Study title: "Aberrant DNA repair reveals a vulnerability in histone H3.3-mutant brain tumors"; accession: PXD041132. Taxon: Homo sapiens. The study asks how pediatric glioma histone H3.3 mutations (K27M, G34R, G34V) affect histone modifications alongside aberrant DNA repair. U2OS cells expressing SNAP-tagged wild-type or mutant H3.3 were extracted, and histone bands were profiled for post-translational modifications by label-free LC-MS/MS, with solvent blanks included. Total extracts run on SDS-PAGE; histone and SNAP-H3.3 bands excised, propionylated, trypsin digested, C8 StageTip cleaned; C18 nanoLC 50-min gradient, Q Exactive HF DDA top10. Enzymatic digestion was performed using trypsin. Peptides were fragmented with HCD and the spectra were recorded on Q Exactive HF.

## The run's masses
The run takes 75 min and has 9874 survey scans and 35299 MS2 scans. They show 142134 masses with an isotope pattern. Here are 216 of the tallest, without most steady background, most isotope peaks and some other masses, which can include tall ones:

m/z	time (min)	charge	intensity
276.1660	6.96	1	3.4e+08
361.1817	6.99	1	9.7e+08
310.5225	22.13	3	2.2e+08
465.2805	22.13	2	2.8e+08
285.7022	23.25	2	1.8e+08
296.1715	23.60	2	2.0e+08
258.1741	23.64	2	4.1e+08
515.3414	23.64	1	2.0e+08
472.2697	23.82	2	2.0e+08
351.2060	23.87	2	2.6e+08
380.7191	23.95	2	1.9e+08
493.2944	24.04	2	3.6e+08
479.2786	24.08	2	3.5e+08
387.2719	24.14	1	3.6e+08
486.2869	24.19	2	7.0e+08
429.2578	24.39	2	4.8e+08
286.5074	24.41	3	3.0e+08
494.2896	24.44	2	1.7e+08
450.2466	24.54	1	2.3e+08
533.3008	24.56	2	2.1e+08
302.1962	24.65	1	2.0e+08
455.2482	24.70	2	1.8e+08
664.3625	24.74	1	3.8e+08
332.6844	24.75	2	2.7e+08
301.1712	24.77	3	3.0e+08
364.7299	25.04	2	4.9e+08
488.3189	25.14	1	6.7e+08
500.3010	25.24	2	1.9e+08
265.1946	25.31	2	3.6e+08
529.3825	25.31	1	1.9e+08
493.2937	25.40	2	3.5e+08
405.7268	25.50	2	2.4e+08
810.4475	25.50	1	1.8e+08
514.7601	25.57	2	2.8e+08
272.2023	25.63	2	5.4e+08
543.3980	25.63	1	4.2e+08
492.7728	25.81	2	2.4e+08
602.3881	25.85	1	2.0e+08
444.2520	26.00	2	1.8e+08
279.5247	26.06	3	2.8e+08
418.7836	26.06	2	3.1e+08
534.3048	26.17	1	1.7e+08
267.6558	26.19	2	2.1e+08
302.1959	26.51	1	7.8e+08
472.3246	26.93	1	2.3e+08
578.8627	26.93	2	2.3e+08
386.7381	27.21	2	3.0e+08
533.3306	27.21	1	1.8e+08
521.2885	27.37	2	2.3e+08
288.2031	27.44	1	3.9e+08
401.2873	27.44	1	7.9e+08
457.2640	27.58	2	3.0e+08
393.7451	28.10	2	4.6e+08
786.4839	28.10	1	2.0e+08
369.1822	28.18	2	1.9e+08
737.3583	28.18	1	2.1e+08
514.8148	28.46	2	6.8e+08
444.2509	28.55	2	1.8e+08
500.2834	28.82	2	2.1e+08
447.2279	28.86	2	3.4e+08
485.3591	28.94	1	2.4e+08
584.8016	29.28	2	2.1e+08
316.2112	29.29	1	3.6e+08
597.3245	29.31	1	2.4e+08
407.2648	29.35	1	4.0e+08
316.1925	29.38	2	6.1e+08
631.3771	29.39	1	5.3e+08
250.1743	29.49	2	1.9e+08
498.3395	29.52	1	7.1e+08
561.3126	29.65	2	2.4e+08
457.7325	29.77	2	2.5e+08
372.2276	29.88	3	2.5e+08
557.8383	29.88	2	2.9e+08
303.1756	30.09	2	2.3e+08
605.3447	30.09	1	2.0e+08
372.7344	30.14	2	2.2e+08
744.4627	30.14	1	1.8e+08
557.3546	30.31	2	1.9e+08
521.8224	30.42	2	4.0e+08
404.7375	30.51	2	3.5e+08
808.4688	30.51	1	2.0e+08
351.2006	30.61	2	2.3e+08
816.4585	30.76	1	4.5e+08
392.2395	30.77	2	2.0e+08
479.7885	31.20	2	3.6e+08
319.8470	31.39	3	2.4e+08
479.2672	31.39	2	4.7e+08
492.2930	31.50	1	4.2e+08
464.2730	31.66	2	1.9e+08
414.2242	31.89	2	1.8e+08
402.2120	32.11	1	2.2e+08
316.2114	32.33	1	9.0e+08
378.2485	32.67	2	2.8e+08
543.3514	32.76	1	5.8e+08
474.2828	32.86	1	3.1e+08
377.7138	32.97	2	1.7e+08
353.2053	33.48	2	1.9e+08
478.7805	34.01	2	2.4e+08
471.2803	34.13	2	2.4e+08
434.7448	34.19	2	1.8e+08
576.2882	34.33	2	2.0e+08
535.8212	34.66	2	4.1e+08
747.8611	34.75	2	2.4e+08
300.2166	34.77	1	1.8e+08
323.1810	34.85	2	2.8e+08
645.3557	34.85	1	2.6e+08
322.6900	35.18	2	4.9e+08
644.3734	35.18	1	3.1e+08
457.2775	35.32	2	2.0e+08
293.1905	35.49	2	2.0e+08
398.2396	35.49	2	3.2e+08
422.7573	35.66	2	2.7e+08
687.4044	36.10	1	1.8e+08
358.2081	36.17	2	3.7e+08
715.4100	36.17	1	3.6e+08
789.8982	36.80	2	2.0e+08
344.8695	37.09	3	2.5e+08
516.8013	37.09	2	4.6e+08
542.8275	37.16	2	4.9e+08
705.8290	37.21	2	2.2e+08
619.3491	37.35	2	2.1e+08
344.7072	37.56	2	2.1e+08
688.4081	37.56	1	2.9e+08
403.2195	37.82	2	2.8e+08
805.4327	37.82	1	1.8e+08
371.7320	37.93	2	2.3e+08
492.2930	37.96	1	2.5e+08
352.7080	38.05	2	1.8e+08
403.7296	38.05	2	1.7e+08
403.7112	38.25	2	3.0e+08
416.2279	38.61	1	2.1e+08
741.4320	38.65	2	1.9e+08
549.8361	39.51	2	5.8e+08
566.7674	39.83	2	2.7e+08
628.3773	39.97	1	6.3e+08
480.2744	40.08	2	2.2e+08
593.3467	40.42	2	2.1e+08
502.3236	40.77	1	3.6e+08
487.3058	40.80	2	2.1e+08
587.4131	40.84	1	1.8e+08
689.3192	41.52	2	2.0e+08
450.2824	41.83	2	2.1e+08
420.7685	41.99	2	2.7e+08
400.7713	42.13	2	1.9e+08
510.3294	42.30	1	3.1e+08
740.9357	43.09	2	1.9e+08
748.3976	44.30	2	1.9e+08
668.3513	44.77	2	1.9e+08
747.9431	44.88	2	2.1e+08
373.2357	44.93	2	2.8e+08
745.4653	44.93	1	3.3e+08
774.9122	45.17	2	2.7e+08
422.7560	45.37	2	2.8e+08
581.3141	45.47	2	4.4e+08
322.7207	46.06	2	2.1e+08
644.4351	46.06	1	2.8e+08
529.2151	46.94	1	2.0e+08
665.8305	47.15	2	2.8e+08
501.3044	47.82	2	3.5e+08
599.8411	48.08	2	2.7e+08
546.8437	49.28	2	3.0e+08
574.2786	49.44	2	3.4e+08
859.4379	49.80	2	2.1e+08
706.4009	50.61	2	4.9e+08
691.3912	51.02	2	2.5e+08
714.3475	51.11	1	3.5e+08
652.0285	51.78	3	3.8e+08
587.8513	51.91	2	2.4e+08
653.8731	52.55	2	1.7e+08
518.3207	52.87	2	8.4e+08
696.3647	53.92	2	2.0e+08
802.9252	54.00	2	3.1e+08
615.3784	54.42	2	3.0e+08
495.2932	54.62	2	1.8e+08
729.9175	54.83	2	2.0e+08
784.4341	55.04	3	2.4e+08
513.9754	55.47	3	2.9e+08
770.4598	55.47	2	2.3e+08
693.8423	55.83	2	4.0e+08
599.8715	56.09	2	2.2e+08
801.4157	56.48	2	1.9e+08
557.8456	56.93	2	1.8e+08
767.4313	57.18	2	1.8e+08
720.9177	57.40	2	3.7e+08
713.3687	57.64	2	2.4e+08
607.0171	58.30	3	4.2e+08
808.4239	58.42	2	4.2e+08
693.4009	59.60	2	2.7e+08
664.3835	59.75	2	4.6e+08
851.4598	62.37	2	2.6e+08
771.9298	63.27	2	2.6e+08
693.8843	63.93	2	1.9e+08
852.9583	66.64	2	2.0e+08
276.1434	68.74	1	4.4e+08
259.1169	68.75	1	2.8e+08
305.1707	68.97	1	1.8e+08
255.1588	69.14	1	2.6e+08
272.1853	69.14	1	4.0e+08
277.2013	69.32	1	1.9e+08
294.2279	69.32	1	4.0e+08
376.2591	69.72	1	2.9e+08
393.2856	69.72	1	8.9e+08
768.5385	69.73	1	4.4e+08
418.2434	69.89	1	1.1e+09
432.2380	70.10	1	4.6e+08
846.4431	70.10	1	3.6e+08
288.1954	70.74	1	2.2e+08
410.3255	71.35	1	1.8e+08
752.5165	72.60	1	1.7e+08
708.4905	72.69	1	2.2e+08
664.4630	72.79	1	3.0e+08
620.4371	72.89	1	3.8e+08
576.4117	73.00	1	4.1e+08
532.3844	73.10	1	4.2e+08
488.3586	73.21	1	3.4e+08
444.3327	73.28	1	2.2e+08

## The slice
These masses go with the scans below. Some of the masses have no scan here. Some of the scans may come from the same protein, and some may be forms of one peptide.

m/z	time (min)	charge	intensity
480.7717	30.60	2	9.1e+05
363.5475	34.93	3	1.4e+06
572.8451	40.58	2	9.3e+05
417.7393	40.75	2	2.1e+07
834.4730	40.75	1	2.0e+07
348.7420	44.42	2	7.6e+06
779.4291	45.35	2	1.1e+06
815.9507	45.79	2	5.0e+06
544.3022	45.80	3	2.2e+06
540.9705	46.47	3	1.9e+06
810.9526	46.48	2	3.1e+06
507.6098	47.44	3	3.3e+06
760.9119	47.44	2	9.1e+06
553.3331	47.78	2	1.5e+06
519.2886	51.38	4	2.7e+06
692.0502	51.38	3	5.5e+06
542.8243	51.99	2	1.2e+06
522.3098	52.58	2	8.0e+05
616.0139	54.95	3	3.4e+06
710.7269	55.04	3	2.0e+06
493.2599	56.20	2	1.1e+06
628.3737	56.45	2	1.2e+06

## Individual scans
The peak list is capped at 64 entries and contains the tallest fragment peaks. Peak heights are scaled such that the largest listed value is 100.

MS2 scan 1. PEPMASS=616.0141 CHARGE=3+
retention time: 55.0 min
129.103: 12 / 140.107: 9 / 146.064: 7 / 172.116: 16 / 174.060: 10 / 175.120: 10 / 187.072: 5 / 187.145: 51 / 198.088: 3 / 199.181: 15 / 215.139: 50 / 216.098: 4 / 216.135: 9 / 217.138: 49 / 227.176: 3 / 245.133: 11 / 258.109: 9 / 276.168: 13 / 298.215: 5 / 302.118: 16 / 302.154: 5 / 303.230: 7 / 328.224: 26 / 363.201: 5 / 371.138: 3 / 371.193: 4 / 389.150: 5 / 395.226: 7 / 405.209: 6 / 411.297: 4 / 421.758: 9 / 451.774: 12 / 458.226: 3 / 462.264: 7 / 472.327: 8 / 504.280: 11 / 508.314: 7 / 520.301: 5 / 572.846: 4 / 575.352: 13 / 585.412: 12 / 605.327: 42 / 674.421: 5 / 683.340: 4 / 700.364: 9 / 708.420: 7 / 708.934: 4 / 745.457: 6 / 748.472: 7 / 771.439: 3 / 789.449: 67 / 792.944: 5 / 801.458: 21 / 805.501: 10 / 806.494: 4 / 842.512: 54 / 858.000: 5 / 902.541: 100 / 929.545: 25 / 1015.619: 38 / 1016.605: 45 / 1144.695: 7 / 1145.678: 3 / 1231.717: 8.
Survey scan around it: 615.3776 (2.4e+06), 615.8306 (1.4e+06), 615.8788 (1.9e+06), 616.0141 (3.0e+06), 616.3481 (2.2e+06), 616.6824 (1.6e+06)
Call: MLGEALSKNPGYIK[Propionyl]LR
Match confidence: 0.85
Close rivals: other, probability 0.15
From: Prohibitin-2 (PHB2, Q99623)
Identified fragments:
902.541,y7
217.138,a2
1016.605,y8
801.458,y14(2+)
451.774,y7(2+)
585.412,y4
245.133,b2
175.120,y1
805.501,y6
258.109,internal-GEA
1231.717,y10
472.327,y3
1144.695,y9
708.420,y12(2+)
748.472,y5
858.000,y15(2+)
792.944,y14-17(2+)
302.154,b3
411.297,internal-IK[Propionyl]L
371.193,internal-LGEA
572.846,y9(2+)

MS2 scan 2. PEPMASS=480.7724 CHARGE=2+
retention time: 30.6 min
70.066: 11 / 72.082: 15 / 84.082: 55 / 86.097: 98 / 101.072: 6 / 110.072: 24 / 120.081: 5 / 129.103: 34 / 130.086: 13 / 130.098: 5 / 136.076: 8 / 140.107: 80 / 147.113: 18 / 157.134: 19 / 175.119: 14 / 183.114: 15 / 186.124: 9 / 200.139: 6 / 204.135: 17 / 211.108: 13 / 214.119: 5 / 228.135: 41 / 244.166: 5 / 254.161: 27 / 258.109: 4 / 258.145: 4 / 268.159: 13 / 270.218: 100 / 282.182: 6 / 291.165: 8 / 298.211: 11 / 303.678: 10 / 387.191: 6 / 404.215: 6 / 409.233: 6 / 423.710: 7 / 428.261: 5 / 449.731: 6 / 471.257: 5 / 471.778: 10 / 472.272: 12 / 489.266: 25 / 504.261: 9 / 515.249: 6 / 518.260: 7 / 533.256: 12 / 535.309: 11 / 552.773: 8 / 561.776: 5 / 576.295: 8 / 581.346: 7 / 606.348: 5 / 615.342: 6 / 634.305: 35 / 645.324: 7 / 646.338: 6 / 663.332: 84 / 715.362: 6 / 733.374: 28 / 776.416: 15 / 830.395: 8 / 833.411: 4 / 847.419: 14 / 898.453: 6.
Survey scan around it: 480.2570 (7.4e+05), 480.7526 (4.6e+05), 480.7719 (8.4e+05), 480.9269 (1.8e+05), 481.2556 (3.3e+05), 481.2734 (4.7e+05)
Call: K[Propionyl]ISSPTGSK
Match confidence: 0.90
From: Prohibitin-2 (PHB2, Q99623)
Identified fragments:
270.218,a2
86.097,immonium L/I
663.332,y7
84.082,immonium K-17
129.103,y1-18
489.266,y5
157.134,a1
147.113,y1
776.416,y8
130.086,y1-17
472.272,b4
70.066,immonium P
298.211,b2
576.295,y6
291.165,y3
645.324,y7-18
471.257,y5-18

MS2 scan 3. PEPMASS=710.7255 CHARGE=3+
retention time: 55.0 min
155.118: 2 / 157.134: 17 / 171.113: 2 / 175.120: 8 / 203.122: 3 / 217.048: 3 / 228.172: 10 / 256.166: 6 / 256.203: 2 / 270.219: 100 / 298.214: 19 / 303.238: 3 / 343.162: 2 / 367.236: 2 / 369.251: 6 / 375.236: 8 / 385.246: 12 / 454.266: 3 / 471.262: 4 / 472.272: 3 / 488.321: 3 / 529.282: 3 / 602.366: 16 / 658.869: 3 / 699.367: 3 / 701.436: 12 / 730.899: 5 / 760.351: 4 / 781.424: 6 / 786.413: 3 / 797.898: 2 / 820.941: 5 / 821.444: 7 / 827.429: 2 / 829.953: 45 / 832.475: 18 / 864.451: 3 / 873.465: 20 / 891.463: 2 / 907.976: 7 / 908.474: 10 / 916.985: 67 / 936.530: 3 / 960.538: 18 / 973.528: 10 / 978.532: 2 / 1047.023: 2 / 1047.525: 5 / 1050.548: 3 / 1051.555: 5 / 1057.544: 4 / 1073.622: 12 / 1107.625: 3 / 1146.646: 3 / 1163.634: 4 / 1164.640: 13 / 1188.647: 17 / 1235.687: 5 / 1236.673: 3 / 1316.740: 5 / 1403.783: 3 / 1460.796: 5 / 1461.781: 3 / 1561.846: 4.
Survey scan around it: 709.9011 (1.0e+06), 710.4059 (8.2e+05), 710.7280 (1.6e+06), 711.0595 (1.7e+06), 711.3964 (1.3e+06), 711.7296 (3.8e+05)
Relative to scan 2, this peptide measures about 1169.62 Da heavier. The peaks in common include scan 2's b2. Moved by the same mass: scan 2's y1 to 1316.740 (y11 here), y3 to 1460.796 (y13 here).
Call: K[Propionyl]ISSPTGSKDLQMVNISLR
Match confidence: 0.85
Close rivals: other, probability 0.15
From: Prohibitin-2 (PHB2, Q99623)
Identified fragments:
270.219,a2
916.985,y17(2+)
829.953,y15(2+)
873.465,y16(2+)
298.214,b2
832.475,y7
960.538,y8
1188.647,y10
157.134,a1
602.366,y5
701.436,y6
1073.622,y9
385.246,b3
973.528,y18(2+)
908.474,y17-17(2+)
375.236,y3
175.120,y1
821.444,y15-17(2+)
907.976,y17-18(2+)
781.424,y14(2+)
730.899,y13(2+)
1316.740,y11
820.941,y15-18(2+)
1460.796,y13
471.262,internal-PTGSK
1561.846,y14
529.282,b10(2+)
488.321,y4
658.869,y11(2+)
1403.783,y12
454.266,b4-18
978.532,b18(2+)
367.236,b3-18
343.162,internal-SPTG

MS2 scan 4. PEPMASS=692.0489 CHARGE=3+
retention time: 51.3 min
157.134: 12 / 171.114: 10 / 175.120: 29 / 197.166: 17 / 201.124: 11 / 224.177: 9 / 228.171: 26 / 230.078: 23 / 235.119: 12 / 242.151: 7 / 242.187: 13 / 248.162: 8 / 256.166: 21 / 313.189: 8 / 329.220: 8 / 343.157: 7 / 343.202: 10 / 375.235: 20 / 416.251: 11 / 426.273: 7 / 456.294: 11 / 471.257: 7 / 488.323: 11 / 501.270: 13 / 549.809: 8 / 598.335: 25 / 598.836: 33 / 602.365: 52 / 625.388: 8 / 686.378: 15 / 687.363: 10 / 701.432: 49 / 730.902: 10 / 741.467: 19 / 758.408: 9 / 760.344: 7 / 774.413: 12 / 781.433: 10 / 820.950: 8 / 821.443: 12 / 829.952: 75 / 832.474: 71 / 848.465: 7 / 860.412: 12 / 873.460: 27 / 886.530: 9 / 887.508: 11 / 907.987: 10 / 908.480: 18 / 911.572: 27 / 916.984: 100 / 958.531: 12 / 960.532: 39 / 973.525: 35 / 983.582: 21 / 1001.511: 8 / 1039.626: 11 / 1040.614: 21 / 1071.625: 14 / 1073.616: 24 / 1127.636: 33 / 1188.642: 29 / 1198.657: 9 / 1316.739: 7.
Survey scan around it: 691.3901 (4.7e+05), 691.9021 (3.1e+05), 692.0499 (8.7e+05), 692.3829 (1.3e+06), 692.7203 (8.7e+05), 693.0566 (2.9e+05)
Compared with scan 3, this peptide measures about 56.03 Da lighter. Recurring here: scan 3's y10, y11, y13(2+), y14(2+), y15(2+), y16(2+), y17(2+) and y18(2+). Shifted by that mass, divided by the ion's charge: that scan's b2 to 242.187, b3 to 329.220, b10(2+) to 501.270.
Call: KISSPTGSKDLQMVNISLR
Match confidence: 0.99
From: Prohibitin-2 (PHB2, Q99623)
Identified fragments:
916.984,y17(2+)
829.952,y15(2+)
832.474,y7
602.365,y5
701.432,y6
960.532,y8
973.525,y18(2+)
1188.642,y10
175.120,y1
873.460,y16(2+)
1073.616,y9
375.235,y3
686.378,prec-17(3+)
242.187,b2
501.270,b10(2+)
821.443,y15-17(2+)
488.323,y4
201.124,internal-IS
416.251,b4
687.363,b13(2+)
907.987,y17-18(2+)
730.902,y13(2+)
781.433,y14(2+)
758.408,b8
224.177,b2-18
329.220,b3
820.950,y15-18(2+)
471.257,internal-PTGSK
1316.739,y11
242.151,internal-LQ

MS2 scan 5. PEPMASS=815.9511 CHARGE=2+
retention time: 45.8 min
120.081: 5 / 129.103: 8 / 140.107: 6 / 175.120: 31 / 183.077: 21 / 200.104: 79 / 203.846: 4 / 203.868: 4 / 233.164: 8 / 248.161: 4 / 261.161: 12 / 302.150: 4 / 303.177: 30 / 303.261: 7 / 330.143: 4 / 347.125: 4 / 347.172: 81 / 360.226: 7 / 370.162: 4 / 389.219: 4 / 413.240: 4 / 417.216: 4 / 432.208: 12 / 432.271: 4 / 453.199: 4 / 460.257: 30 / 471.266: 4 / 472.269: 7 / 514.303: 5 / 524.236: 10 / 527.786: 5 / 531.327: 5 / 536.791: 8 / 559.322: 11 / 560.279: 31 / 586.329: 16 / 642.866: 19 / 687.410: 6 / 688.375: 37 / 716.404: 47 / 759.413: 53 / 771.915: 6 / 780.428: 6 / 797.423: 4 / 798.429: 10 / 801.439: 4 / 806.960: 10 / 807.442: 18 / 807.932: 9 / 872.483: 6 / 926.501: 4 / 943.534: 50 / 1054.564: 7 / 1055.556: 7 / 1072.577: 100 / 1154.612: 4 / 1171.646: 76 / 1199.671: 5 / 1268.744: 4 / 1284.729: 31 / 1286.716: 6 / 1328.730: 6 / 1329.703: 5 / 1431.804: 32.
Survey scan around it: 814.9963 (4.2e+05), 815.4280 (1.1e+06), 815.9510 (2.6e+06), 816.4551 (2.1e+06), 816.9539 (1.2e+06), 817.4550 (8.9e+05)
Call: AQFLVEK[Propionyl]AKQEQR
Match confidence: 0.90
From: Prohibitin-2 (PHB2, Q99623)
Identified fragments:
1072.577,y8
347.172,b3
200.104,b2
1171.646,y9
759.413,y6
943.534,b8
716.404,y11(2+)
688.375,b6
1431.804,y11
560.279,y4
175.120,y1
1284.729,y10
460.257,b4
303.177,y2
183.077,b2-17
642.866,y10(2+)
807.442,prec-17(2+)
586.329,y9(2+)
261.161,internal-FL
559.322,b5
806.960,prec-18(2+)
536.791,y8(2+)
233.164,internal-FL-28
360.226,internal-FLV
1055.556,y8-17
472.269,b8(2+)
1054.564,y8-18
780.428,y12(2+)
872.483,b7
1328.730,b11
771.915,y12-17(2+)
120.081,immonium F
531.327,a5
527.786,y8-18(2+)
1199.671,b10
330.143,b3-17
1154.612,y9-17
389.219,internal-QFL
926.501,b8-17
413.240,internal-VEK[Propionyl]

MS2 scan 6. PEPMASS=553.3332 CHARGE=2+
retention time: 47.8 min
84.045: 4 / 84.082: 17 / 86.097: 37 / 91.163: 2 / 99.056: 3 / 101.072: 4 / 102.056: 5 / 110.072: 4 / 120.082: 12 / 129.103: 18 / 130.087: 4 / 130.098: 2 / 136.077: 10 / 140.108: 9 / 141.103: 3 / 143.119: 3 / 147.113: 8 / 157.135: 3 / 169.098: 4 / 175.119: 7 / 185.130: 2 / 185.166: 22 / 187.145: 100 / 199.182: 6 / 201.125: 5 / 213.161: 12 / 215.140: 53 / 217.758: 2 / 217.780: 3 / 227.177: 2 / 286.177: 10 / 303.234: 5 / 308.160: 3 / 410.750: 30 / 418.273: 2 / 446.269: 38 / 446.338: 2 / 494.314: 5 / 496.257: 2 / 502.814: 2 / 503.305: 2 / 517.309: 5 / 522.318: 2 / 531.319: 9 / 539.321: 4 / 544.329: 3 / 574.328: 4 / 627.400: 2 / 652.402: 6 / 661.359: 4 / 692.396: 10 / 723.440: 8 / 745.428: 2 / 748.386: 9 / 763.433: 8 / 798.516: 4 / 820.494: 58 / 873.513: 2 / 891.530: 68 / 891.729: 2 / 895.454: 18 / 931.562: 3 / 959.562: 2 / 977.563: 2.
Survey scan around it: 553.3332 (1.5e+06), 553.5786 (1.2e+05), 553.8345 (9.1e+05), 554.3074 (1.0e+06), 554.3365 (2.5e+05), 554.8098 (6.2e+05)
Call: TLARYAVRR
Match confidence: 0.70
Close rivals: TLAYRAVRR, probability 0.10; other, probability 0.20
Two adjacent residues could be the other way round.
From: Ankyrin repeat and SOCS box protein 8 (ASB8, Q9H765), if the peptide is right
Identified fragments (first sequence):
187.145,a2
891.530,y7
820.494,y6
215.140,b2
446.269,y7(2+)
86.097,immonium L/I
410.750,y6(2+)
136.077,immonium Y
286.177,b3
175.119,y1
544.329,prec-18(2+)
157.135,internal-LA-28
502.814,y8(2+)
185.130,internal-LA

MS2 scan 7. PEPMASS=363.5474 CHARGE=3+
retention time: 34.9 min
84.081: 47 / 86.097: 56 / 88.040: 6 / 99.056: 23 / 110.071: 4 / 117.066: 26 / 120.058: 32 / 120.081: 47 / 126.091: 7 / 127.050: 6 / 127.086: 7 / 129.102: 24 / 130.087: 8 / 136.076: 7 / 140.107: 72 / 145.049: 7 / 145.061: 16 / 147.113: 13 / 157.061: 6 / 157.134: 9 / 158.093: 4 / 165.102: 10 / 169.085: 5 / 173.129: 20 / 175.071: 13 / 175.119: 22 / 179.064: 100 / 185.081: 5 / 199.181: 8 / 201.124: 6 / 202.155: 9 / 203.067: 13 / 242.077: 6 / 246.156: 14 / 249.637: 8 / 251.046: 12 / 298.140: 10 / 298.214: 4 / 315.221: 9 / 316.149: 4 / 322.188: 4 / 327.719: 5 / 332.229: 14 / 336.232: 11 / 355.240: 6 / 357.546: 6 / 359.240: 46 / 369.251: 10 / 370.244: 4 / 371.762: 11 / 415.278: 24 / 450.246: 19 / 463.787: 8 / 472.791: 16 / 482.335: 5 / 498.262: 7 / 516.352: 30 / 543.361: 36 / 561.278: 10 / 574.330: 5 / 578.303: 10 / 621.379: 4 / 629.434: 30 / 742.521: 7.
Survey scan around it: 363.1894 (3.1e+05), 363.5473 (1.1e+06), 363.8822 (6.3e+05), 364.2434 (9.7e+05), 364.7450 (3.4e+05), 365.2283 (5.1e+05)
Call: GSDSLIK[Propionyl]GKK
Match confidence: 0.75
Close rivals: GSDSLIKGK[Propionyl]K, probability 0.10
The peaks do not settle the modification site.
From: Prohibitin-2 (PHB2, Q99623)
Identified fragments (first sequence):
86.097,immonium L/I
84.081,immonium K-17
629.434,y5
516.352,y4
117.066,a2
415.278,y7(2+)
129.102,y1-18
472.791,y8(2+)
145.061,b2
332.229,y3
147.113,y1
371.762,y6(2+)
298.140,internal-DSL-18
315.221,y5(2+)
130.087,y1-17
463.787,y8-18(2+)
742.521,y6
127.050,b2-18
357.546,prec-18(3+)
88.040,immonium D
242.077,b3-18
316.149,internal-DSL
370.244,internal-K[Propionyl]GK

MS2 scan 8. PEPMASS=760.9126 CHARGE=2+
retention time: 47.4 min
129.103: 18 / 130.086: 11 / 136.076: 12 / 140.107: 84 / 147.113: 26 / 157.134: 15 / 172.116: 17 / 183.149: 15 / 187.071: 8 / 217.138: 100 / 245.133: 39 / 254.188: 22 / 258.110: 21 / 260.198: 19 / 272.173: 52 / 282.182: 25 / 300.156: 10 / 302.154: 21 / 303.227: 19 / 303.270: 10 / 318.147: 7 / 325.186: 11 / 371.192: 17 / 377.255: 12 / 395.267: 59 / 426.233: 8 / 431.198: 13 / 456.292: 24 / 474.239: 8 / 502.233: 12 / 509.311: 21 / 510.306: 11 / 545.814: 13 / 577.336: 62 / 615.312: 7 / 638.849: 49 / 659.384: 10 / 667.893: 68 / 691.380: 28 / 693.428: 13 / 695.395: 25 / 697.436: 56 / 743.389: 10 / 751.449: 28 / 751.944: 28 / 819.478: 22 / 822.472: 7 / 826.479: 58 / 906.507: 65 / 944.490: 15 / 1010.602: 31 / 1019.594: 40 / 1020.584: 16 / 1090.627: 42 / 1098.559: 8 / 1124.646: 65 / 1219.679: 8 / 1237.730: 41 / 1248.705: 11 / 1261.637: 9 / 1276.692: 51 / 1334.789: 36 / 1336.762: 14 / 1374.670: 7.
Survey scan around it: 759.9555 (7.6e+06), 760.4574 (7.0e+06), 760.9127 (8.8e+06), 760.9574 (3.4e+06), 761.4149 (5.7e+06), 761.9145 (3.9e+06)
Relative to scan 1, this peptide measures about 325.21 Da lighter. Shared peaks include scan 1's b2 and b3. Shifted by that mass: that scan's y3 to 147.113 (y1 here), y4 to 260.198 (y2 here), y7 to 577.336 (y5 here), y8 to 691.380 (y6 here), y9 to 819.478 (y7 here).
Call: MLGEALSKNPGYIK
Match confidence: 0.99
From: Prohibitin-2 (PHB2, Q99623)
Identified fragments:
217.138,a2
906.507,y8
577.336,y5
1276.692,y12
638.849,y12(2+)
1090.627,y10
1019.594,y9
245.133,b2
691.380,y6
147.113,y1
695.395,y13(2+)
819.478,y7
258.110,internal-GEA
302.154,b3
260.198,y2
129.103,y1-18
371.192,internal-LGEA
944.490,b9
545.814,y10(2+)
431.198,b4
502.233,b5
136.076,immonium Y
510.306,y9(2+)
130.086,y1-17
300.156,internal-LGE
1261.637,b12
1098.559,b11
474.239,a5
1219.679,y11
187.071,internal-GE
318.147,internal-PGY
615.312,b6

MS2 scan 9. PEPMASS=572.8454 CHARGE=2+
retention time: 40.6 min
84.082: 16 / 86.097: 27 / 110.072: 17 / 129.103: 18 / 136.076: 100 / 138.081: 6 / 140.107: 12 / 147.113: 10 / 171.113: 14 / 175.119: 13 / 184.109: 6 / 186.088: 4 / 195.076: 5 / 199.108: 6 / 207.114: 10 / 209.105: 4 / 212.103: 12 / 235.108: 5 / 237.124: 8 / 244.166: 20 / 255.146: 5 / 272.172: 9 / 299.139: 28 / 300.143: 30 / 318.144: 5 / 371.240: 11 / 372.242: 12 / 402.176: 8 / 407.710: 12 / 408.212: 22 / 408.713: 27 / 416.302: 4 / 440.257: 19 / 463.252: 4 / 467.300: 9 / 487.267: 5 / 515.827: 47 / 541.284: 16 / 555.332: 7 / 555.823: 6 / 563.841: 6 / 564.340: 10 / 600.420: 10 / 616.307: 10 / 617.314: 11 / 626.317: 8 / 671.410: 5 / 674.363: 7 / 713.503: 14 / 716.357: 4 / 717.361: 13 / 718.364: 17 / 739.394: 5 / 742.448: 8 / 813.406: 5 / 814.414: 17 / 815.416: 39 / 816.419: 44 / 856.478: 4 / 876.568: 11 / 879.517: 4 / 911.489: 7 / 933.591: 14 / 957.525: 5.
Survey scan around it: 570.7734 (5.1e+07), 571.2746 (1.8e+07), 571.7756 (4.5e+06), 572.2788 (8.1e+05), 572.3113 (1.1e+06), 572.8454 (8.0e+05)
Call: NPGYIK[Propionyl]LRK
Match confidence: 0.90
From: Prohibitin-2 (PHB2, Q99623)
Identified fragments:
136.076,immonium Y
515.827,y8(2+)
86.097,immonium L/I
129.103,y1-18
84.082,immonium K-17
933.591,y7
713.503,y5
212.103,b2
876.568,y6
600.420,y4
147.113,y1
564.340,prec-17(2+)
467.300,y7(2+)
563.841,prec-18(2+)
184.109,a2
318.144,internal-PGY
195.076,b2-17
416.302,y3

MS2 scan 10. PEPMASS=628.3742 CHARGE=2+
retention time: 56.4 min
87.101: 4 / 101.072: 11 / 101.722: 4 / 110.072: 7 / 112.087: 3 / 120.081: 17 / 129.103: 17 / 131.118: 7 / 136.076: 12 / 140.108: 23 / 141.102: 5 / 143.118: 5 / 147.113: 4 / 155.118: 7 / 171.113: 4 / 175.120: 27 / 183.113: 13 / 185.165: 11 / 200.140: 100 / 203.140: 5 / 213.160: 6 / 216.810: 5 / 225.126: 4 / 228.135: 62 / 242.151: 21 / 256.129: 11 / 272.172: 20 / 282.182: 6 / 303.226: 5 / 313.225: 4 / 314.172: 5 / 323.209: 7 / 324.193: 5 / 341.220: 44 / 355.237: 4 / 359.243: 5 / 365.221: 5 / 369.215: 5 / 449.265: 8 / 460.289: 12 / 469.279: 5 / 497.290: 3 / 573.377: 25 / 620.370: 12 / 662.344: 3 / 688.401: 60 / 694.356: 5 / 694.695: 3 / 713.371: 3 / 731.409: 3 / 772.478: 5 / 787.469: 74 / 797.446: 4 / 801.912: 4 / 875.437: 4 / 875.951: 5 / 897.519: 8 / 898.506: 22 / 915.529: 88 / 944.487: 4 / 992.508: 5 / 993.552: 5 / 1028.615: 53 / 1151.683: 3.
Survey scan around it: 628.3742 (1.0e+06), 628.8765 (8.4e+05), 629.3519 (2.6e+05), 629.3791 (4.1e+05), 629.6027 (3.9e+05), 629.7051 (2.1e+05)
Call: NLLQVDLTK[Propionyl]R
Match confidence: 0.90
From: cAMP-dependent protein kinase catalytic subunit alpha (PRKACA, P17612) (or a close relative)
Identified fragments:
200.140,a2
915.529,y7
787.469,y6
228.135,b2
688.401,y5
1028.615,y8
341.220,b3
175.120,y1
573.377,y4
898.506,y7-17
242.151,internal-LQ
460.289,y3
101.072,immonium Q
449.265,y7-18(2+)
323.209,b3-18
359.243,y2
324.193,b3-17
469.279,b4
313.225,a3
355.237,internal-LLQ
112.087,immonium R-17

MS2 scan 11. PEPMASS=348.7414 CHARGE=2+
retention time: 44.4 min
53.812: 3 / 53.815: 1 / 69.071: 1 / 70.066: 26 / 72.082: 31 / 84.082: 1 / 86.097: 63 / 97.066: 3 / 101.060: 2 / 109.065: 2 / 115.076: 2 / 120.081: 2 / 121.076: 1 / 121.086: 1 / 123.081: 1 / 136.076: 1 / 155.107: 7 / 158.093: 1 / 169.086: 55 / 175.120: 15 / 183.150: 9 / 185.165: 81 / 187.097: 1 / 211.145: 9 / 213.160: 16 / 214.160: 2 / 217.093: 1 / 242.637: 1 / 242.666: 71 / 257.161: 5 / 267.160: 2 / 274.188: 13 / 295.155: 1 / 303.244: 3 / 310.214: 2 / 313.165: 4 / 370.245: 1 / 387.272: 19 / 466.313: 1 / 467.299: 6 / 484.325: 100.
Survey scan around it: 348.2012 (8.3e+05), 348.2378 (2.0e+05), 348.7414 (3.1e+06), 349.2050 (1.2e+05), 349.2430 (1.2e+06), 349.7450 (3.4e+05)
Call: no peptide assigned

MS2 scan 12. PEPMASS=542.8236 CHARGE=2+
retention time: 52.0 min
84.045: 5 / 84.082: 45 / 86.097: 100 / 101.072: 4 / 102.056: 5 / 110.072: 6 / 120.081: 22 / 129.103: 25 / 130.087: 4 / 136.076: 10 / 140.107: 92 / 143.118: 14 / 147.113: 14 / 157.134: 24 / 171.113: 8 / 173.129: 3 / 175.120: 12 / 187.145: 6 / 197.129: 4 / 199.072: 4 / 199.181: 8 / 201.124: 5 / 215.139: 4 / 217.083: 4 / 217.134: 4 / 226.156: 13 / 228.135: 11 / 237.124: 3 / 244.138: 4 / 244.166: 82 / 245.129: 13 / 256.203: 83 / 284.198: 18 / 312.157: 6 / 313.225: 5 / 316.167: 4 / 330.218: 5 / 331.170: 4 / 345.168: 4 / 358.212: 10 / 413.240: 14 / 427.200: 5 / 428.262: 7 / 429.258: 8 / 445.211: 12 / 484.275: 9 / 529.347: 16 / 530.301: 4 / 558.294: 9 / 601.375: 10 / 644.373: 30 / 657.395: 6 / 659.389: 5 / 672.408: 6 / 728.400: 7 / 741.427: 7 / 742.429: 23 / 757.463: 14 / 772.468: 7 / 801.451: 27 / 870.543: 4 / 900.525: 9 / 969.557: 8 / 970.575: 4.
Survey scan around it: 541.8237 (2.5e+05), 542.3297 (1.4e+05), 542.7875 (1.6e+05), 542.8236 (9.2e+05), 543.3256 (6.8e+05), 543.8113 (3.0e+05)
Call: K[Propionyl]VEAPFIPK
Match confidence: 0.90
From: cAMP-dependent protein kinase catalytic subunit alpha (PRKACA, P17612) (or a close relative)
Identified fragments:
86.097,immonium L/I
256.203,a2
244.166,y2
84.082,immonium K-17
801.451,y7
129.103,y1-18
157.134,a1
120.081,immonium F
284.198,b2
147.113,y1
413.240,b3
226.156,y2-18
245.129,internal-PF
445.211,internal-EAPF
601.375,y5
358.212,internal-PFI
900.525,y8
484.275,b4
728.400,b6
672.408,y6
84.045,immonium E-18
102.056,immonium E
316.167,internal-APF
130.087,y1-17
217.134,internal-PF-28

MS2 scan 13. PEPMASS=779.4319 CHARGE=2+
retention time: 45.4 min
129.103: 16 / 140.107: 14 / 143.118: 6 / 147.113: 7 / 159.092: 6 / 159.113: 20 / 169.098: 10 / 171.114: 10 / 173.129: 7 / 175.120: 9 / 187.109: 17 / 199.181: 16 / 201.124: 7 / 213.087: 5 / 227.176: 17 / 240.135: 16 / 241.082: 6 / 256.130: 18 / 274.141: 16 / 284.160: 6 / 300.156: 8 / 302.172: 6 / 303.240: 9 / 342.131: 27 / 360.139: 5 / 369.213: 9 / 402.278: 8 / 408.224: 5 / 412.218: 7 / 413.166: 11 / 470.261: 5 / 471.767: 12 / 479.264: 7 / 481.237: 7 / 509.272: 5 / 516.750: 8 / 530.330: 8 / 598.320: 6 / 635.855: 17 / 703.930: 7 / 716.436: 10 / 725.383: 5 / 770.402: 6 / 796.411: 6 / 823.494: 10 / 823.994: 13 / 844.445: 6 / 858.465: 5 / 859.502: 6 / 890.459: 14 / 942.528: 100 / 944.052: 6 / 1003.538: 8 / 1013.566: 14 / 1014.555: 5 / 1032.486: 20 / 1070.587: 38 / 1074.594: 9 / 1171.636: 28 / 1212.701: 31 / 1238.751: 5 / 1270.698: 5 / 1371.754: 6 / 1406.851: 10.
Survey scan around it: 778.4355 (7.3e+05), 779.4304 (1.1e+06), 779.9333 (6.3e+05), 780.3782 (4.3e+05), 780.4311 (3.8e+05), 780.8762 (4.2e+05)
Call: SVSLTGAPESVQK[Propionyl]AK
Match confidence: 0.90
From: Far upstream element-binding protein 2 (KHSRP, Q92945)
Identified fragments:
942.528,y8
1070.587,y10
1171.636,y11
159.113,a2
256.130,b3-18
187.109,b2
129.103,y1-18
274.141,b3
1013.566,y9
471.767,y8(2+)
716.436,y6
169.098,b2-18
369.213,b4-18
530.330,y4
147.113,y1
201.124,y2-17
1371.754,y13
598.320,b7-18
302.172,internal-SLT
284.160,internal-SLT-18
470.261,b5-18
725.383,internal-PESVQK[Propionyl]

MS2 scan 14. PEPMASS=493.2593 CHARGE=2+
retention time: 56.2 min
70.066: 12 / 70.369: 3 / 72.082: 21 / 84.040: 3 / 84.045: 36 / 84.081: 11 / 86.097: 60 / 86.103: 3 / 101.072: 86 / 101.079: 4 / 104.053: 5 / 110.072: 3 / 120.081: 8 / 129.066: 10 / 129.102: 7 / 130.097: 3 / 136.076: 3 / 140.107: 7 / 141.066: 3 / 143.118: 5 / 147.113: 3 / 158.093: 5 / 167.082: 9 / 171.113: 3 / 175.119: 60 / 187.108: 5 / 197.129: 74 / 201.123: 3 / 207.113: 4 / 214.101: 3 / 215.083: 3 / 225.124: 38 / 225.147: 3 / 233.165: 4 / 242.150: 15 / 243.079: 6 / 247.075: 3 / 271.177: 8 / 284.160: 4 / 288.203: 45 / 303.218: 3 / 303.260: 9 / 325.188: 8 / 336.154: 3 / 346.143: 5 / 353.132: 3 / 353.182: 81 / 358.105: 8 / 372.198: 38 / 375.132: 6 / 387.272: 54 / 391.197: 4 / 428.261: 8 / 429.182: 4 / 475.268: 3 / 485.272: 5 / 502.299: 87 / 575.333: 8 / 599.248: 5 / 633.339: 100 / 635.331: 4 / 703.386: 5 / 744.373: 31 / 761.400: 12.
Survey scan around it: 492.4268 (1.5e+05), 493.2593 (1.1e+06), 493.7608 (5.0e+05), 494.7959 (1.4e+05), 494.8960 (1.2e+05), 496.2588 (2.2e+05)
Call: [Gln->pyro-Glu]-QLQMDVIR
Match confidence: 0.99
From: Twinfilin-1 (TWF1, Q12792)
Identified fragments:
633.339,y5
502.299,y4
101.072,immonium Q
353.182,b3
197.129,a2
175.119,y1
86.097,immonium L/I
387.272,y3
288.203,y2
372.198,y6-18(2+)
225.124,b2
84.045,a1
744.373,y6-17
72.082,immonium V
242.150,internal-LQ
761.400,y6
271.177,y2-17
325.188,a3
375.132,internal-QMD
346.143,internal-MDV
599.248,b5
158.093,y1-17
485.272,y4-17
104.053,immonium M
207.113,b2-18
336.154,b3-17
247.075,internal-MD

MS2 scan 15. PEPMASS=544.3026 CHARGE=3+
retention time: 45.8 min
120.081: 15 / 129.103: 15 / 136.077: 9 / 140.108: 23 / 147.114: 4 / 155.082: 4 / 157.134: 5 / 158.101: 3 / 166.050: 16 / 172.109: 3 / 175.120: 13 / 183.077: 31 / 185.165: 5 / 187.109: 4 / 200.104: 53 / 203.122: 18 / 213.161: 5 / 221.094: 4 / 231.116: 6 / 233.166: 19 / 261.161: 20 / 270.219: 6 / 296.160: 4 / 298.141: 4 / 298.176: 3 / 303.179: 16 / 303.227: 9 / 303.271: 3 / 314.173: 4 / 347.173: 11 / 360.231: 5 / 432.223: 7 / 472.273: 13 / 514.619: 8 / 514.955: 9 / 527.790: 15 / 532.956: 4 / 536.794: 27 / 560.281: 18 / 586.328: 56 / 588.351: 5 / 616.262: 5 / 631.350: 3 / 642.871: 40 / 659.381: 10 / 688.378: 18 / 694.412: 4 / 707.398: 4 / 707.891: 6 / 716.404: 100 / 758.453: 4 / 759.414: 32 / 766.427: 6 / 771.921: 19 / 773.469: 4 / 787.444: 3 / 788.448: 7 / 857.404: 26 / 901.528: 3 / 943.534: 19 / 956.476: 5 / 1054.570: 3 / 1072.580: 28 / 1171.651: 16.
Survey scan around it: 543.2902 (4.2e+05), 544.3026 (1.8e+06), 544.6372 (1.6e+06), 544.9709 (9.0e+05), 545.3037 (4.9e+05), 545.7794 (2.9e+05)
The same neutral mass as scan 5, in a different charge state and at about the same time. The peaks in common include that scan's y4, y6, y8, y8(2+), y9, y9(2+), y10(2+) and y11(2+).
Call: AQFLVEK[Propionyl]AKQEQR
Match confidence: 0.90
From: Prohibitin-2 (PHB2, Q99623)
Identified fragments:
716.404,y11(2+)
586.328,y9(2+)
200.104,b2
642.871,y10(2+)
759.414,y6
183.077,b2-17
1072.580,y8
536.794,y8(2+)
261.161,internal-FL
943.534,b8
233.166,internal-FL-28
771.921,y12-17(2+)
560.281,y4
1171.651,y9
303.179,y2
120.081,immonium F
527.790,y8-18(2+)
472.273,b8(2+)
175.120,y1
347.173,b3
432.223,y3
707.891,y11-17(2+)
185.165,internal-LV-28
360.231,internal-FLV
213.161,internal-LV
707.398,y11-18(2+)
314.173,internal-EK[Propionyl]
296.160,internal-EK[Propionyl]-18
1054.570,y8-18
172.109,a2

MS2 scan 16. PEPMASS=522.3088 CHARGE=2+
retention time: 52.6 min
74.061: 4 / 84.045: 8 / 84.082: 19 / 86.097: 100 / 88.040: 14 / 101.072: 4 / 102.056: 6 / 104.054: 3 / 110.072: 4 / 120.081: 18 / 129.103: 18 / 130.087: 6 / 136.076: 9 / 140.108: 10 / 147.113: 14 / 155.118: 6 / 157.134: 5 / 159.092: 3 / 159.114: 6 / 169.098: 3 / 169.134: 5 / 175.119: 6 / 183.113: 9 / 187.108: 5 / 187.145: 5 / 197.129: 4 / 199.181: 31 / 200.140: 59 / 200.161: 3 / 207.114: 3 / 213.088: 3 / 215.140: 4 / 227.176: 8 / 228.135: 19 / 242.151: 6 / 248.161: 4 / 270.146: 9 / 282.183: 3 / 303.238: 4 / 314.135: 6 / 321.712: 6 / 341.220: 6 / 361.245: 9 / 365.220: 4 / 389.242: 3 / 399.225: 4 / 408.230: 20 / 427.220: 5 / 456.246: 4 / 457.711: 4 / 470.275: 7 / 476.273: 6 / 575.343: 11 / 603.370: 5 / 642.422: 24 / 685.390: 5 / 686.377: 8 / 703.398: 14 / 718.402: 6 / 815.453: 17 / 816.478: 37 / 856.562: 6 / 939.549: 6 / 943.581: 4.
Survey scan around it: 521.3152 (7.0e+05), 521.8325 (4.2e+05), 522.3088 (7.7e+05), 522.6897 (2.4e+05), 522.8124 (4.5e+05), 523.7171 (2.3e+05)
Relative to scan 10, this peptide measures about 212.13 Da lighter. Recurring here: scan 10's b2 and b3. Moved by the same mass: that scan's y2 to 147.113 (y1 here), y3 to 248.161 (y2 here), y4 to 361.245 (y3 here), y5 to 476.273 (y4 here), y6 to 575.343 (y5 here).
Call: NLLQVDLTK
Match confidence: 0.98
From: cAMP-dependent protein kinase catalytic subunit alpha (PRKACA, P17612) (or a close relative)
Identified fragments:
86.097,immonium L/I
200.140,a2
816.478,y7
199.181,internal-LL-28
84.082,immonium K-17
228.135,b2
129.103,y1-18
147.113,y1
88.040,immonium D
703.398,y6
575.343,y5
361.245,y3
686.377,y6-17
84.045,immonium Q-17
227.176,internal-LL
341.220,b3
242.151,internal-LQ
476.273,y4
130.087,y1-17
685.390,y6-18
187.145,internal-LT-28
248.161,y2
74.061,immonium T
215.140,internal-LT
197.129,internal-LT-18
456.246,internal-LQVD
101.072,immonium Q

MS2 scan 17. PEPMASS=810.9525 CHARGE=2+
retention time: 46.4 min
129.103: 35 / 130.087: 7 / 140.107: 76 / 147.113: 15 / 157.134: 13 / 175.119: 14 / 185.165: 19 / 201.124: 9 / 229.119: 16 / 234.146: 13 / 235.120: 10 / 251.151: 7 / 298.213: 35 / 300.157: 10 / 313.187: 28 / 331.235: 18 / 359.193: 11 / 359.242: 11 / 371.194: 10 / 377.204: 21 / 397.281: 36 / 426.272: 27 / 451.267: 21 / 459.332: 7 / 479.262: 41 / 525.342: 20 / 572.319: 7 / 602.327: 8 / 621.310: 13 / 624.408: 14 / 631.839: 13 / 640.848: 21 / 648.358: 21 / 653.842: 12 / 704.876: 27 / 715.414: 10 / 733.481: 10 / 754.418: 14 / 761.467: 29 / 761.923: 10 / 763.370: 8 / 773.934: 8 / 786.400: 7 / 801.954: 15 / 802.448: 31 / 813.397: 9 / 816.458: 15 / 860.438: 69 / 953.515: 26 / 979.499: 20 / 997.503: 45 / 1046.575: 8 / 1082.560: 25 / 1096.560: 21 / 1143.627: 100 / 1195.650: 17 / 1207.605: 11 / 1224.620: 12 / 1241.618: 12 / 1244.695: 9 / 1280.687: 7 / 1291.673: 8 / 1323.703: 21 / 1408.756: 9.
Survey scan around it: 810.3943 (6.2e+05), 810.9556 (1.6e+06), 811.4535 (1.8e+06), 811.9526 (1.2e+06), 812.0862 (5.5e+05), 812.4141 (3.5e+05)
Call: LK[Propionyl]QIEHTLNEK[Propionyl]R
Match confidence: 0.90
From: cAMP-dependent protein kinase catalytic subunit alpha (PRKACA, P17612) (or a close relative)
Identified fragments:
298.213,b2
802.448,prec-17(2+)
426.272,b3
953.515,y7
1082.560,y8
1323.703,y10
1195.650,y9
801.954,prec-18(2+)
816.458,y6
175.119,y1
754.418,y11(2+)
631.839,b10(2+)
653.842,y10-17(2+)
359.242,y2
371.194,internal-QIE
715.414,y5
602.327,y4

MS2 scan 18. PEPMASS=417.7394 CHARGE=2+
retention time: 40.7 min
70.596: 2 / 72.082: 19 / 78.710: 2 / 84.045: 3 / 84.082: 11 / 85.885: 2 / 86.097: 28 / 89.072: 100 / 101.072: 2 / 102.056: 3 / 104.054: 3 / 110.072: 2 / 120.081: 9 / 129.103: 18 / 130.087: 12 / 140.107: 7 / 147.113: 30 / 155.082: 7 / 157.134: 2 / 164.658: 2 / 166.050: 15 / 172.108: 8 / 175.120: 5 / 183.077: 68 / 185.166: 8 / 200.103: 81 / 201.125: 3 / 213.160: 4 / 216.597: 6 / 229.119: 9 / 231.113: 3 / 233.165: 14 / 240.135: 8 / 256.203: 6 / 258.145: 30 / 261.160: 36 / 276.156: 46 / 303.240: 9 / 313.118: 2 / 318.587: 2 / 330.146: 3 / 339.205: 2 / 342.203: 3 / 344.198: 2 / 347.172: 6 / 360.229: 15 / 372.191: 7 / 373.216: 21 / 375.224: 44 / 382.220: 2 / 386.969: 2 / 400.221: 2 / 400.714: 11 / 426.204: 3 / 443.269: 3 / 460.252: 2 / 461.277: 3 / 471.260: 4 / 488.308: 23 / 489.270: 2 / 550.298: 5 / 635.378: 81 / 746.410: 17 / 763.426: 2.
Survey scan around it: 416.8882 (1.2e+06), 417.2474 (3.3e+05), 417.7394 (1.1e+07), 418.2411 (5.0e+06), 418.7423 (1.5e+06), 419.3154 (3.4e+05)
Relative to scan 15, this peptide measures about 796.42 Da lighter. Recurring here: that scan's b2 and b3. Moved by the same mass: that scan's y8 to 276.156 (y2 here), y9 to 375.224 (y3 here).
Call: AQFLVEK
Match confidence: 0.99
From: Prohibitin-2 (PHB2, Q99623)
Identified fragments:
635.378,y5
200.103,b2
183.077,b2-17
276.156,y2
375.224,y3
261.160,internal-FL
258.145,y2-18
147.113,y1
86.097,immonium L/I
488.308,y4
373.216,y6-18(2+)
72.082,immonium V
129.103,y1-18
746.410,y6-17
360.229,internal-FLV
233.165,internal-FL-28
130.087,y1-17
84.082,immonium K-17
120.081,immonium F
229.119,internal-VE
172.108,a2
185.166,internal-LV-28
347.172,b3
213.160,internal-LV
84.045,immonium E-18
102.056,immonium E
330.146,b3-17
342.203,internal-LVE
201.125,internal-VE-28
489.270,internal-FLVE
382.220,y6(2+)
101.072,immonium Q
460.252,b4

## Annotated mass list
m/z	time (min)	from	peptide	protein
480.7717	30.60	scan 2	K[Propionyl]ISSPTGSK	PHB2
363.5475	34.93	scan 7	GSDSLIK[Propionyl]GKK (site uncertain)	PHB2
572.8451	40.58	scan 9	NPGYIK[Propionyl]LRK	PHB2
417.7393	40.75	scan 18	AQFLVEK	PHB2
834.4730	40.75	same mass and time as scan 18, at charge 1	AQFLVEK	PHB2
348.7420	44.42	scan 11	unknown	-
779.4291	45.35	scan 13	SVSLTGAPESVQK[Propionyl]AK	KHSRP
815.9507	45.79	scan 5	AQFLVEK[Propionyl]AKQEQR	PHB2
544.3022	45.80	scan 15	AQFLVEK[Propionyl]AKQEQR	PHB2
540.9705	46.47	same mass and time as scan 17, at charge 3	LK[Propionyl]QIEHTLNEK[Propionyl]R	PRKACA (or a close relative)
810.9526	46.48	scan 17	LK[Propionyl]QIEHTLNEK[Propionyl]R	PRKACA (or a close relative)
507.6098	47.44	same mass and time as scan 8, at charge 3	MLGEALSKNPGYIK	PHB2
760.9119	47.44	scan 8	MLGEALSKNPGYIK	PHB2
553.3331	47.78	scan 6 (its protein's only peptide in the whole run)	TLARYAVRR (uncertain)	ASB8, if the peptide is right (rests on one peptide)
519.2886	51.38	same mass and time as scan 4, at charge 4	KISSPTGSKDLQMVNISLR	PHB2
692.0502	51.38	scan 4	KISSPTGSKDLQMVNISLR	PHB2
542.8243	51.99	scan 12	K[Propionyl]VEAPFIPK	PRKACA (or a close relative)
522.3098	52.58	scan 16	NLLQVDLTK	PRKACA (or a close relative)
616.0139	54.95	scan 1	MLGEALSKNPGYIK[Propionyl]LR	PHB2
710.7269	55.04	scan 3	K[Propionyl]ISSPTGSKDLQMVNISLR	PHB2
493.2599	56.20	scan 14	[Gln->pyro-Glu]-QLQMDVIR	TWF1
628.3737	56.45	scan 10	NLLQVDLTK[Propionyl]R	PRKACA (or a close relative)

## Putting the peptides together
- Scans 1, 2, 3, 4, 5, 7, 8, 9, 15 and 18: 8 peptides of Prohibitin-2 (PHB2, Q99623). These scans cover residues 89-107, 210-222, 237-253 and 290-299 of its 299 residues.
- Scans 10, 12, 16 and 17: 4 peptides of cAMP-dependent protein kinase catalytic subunit alpha (PRKACA, P17612). These scans cover residues 83-94, 272-281 and 310-318 of its 351 residues. Each could also come from a close relative.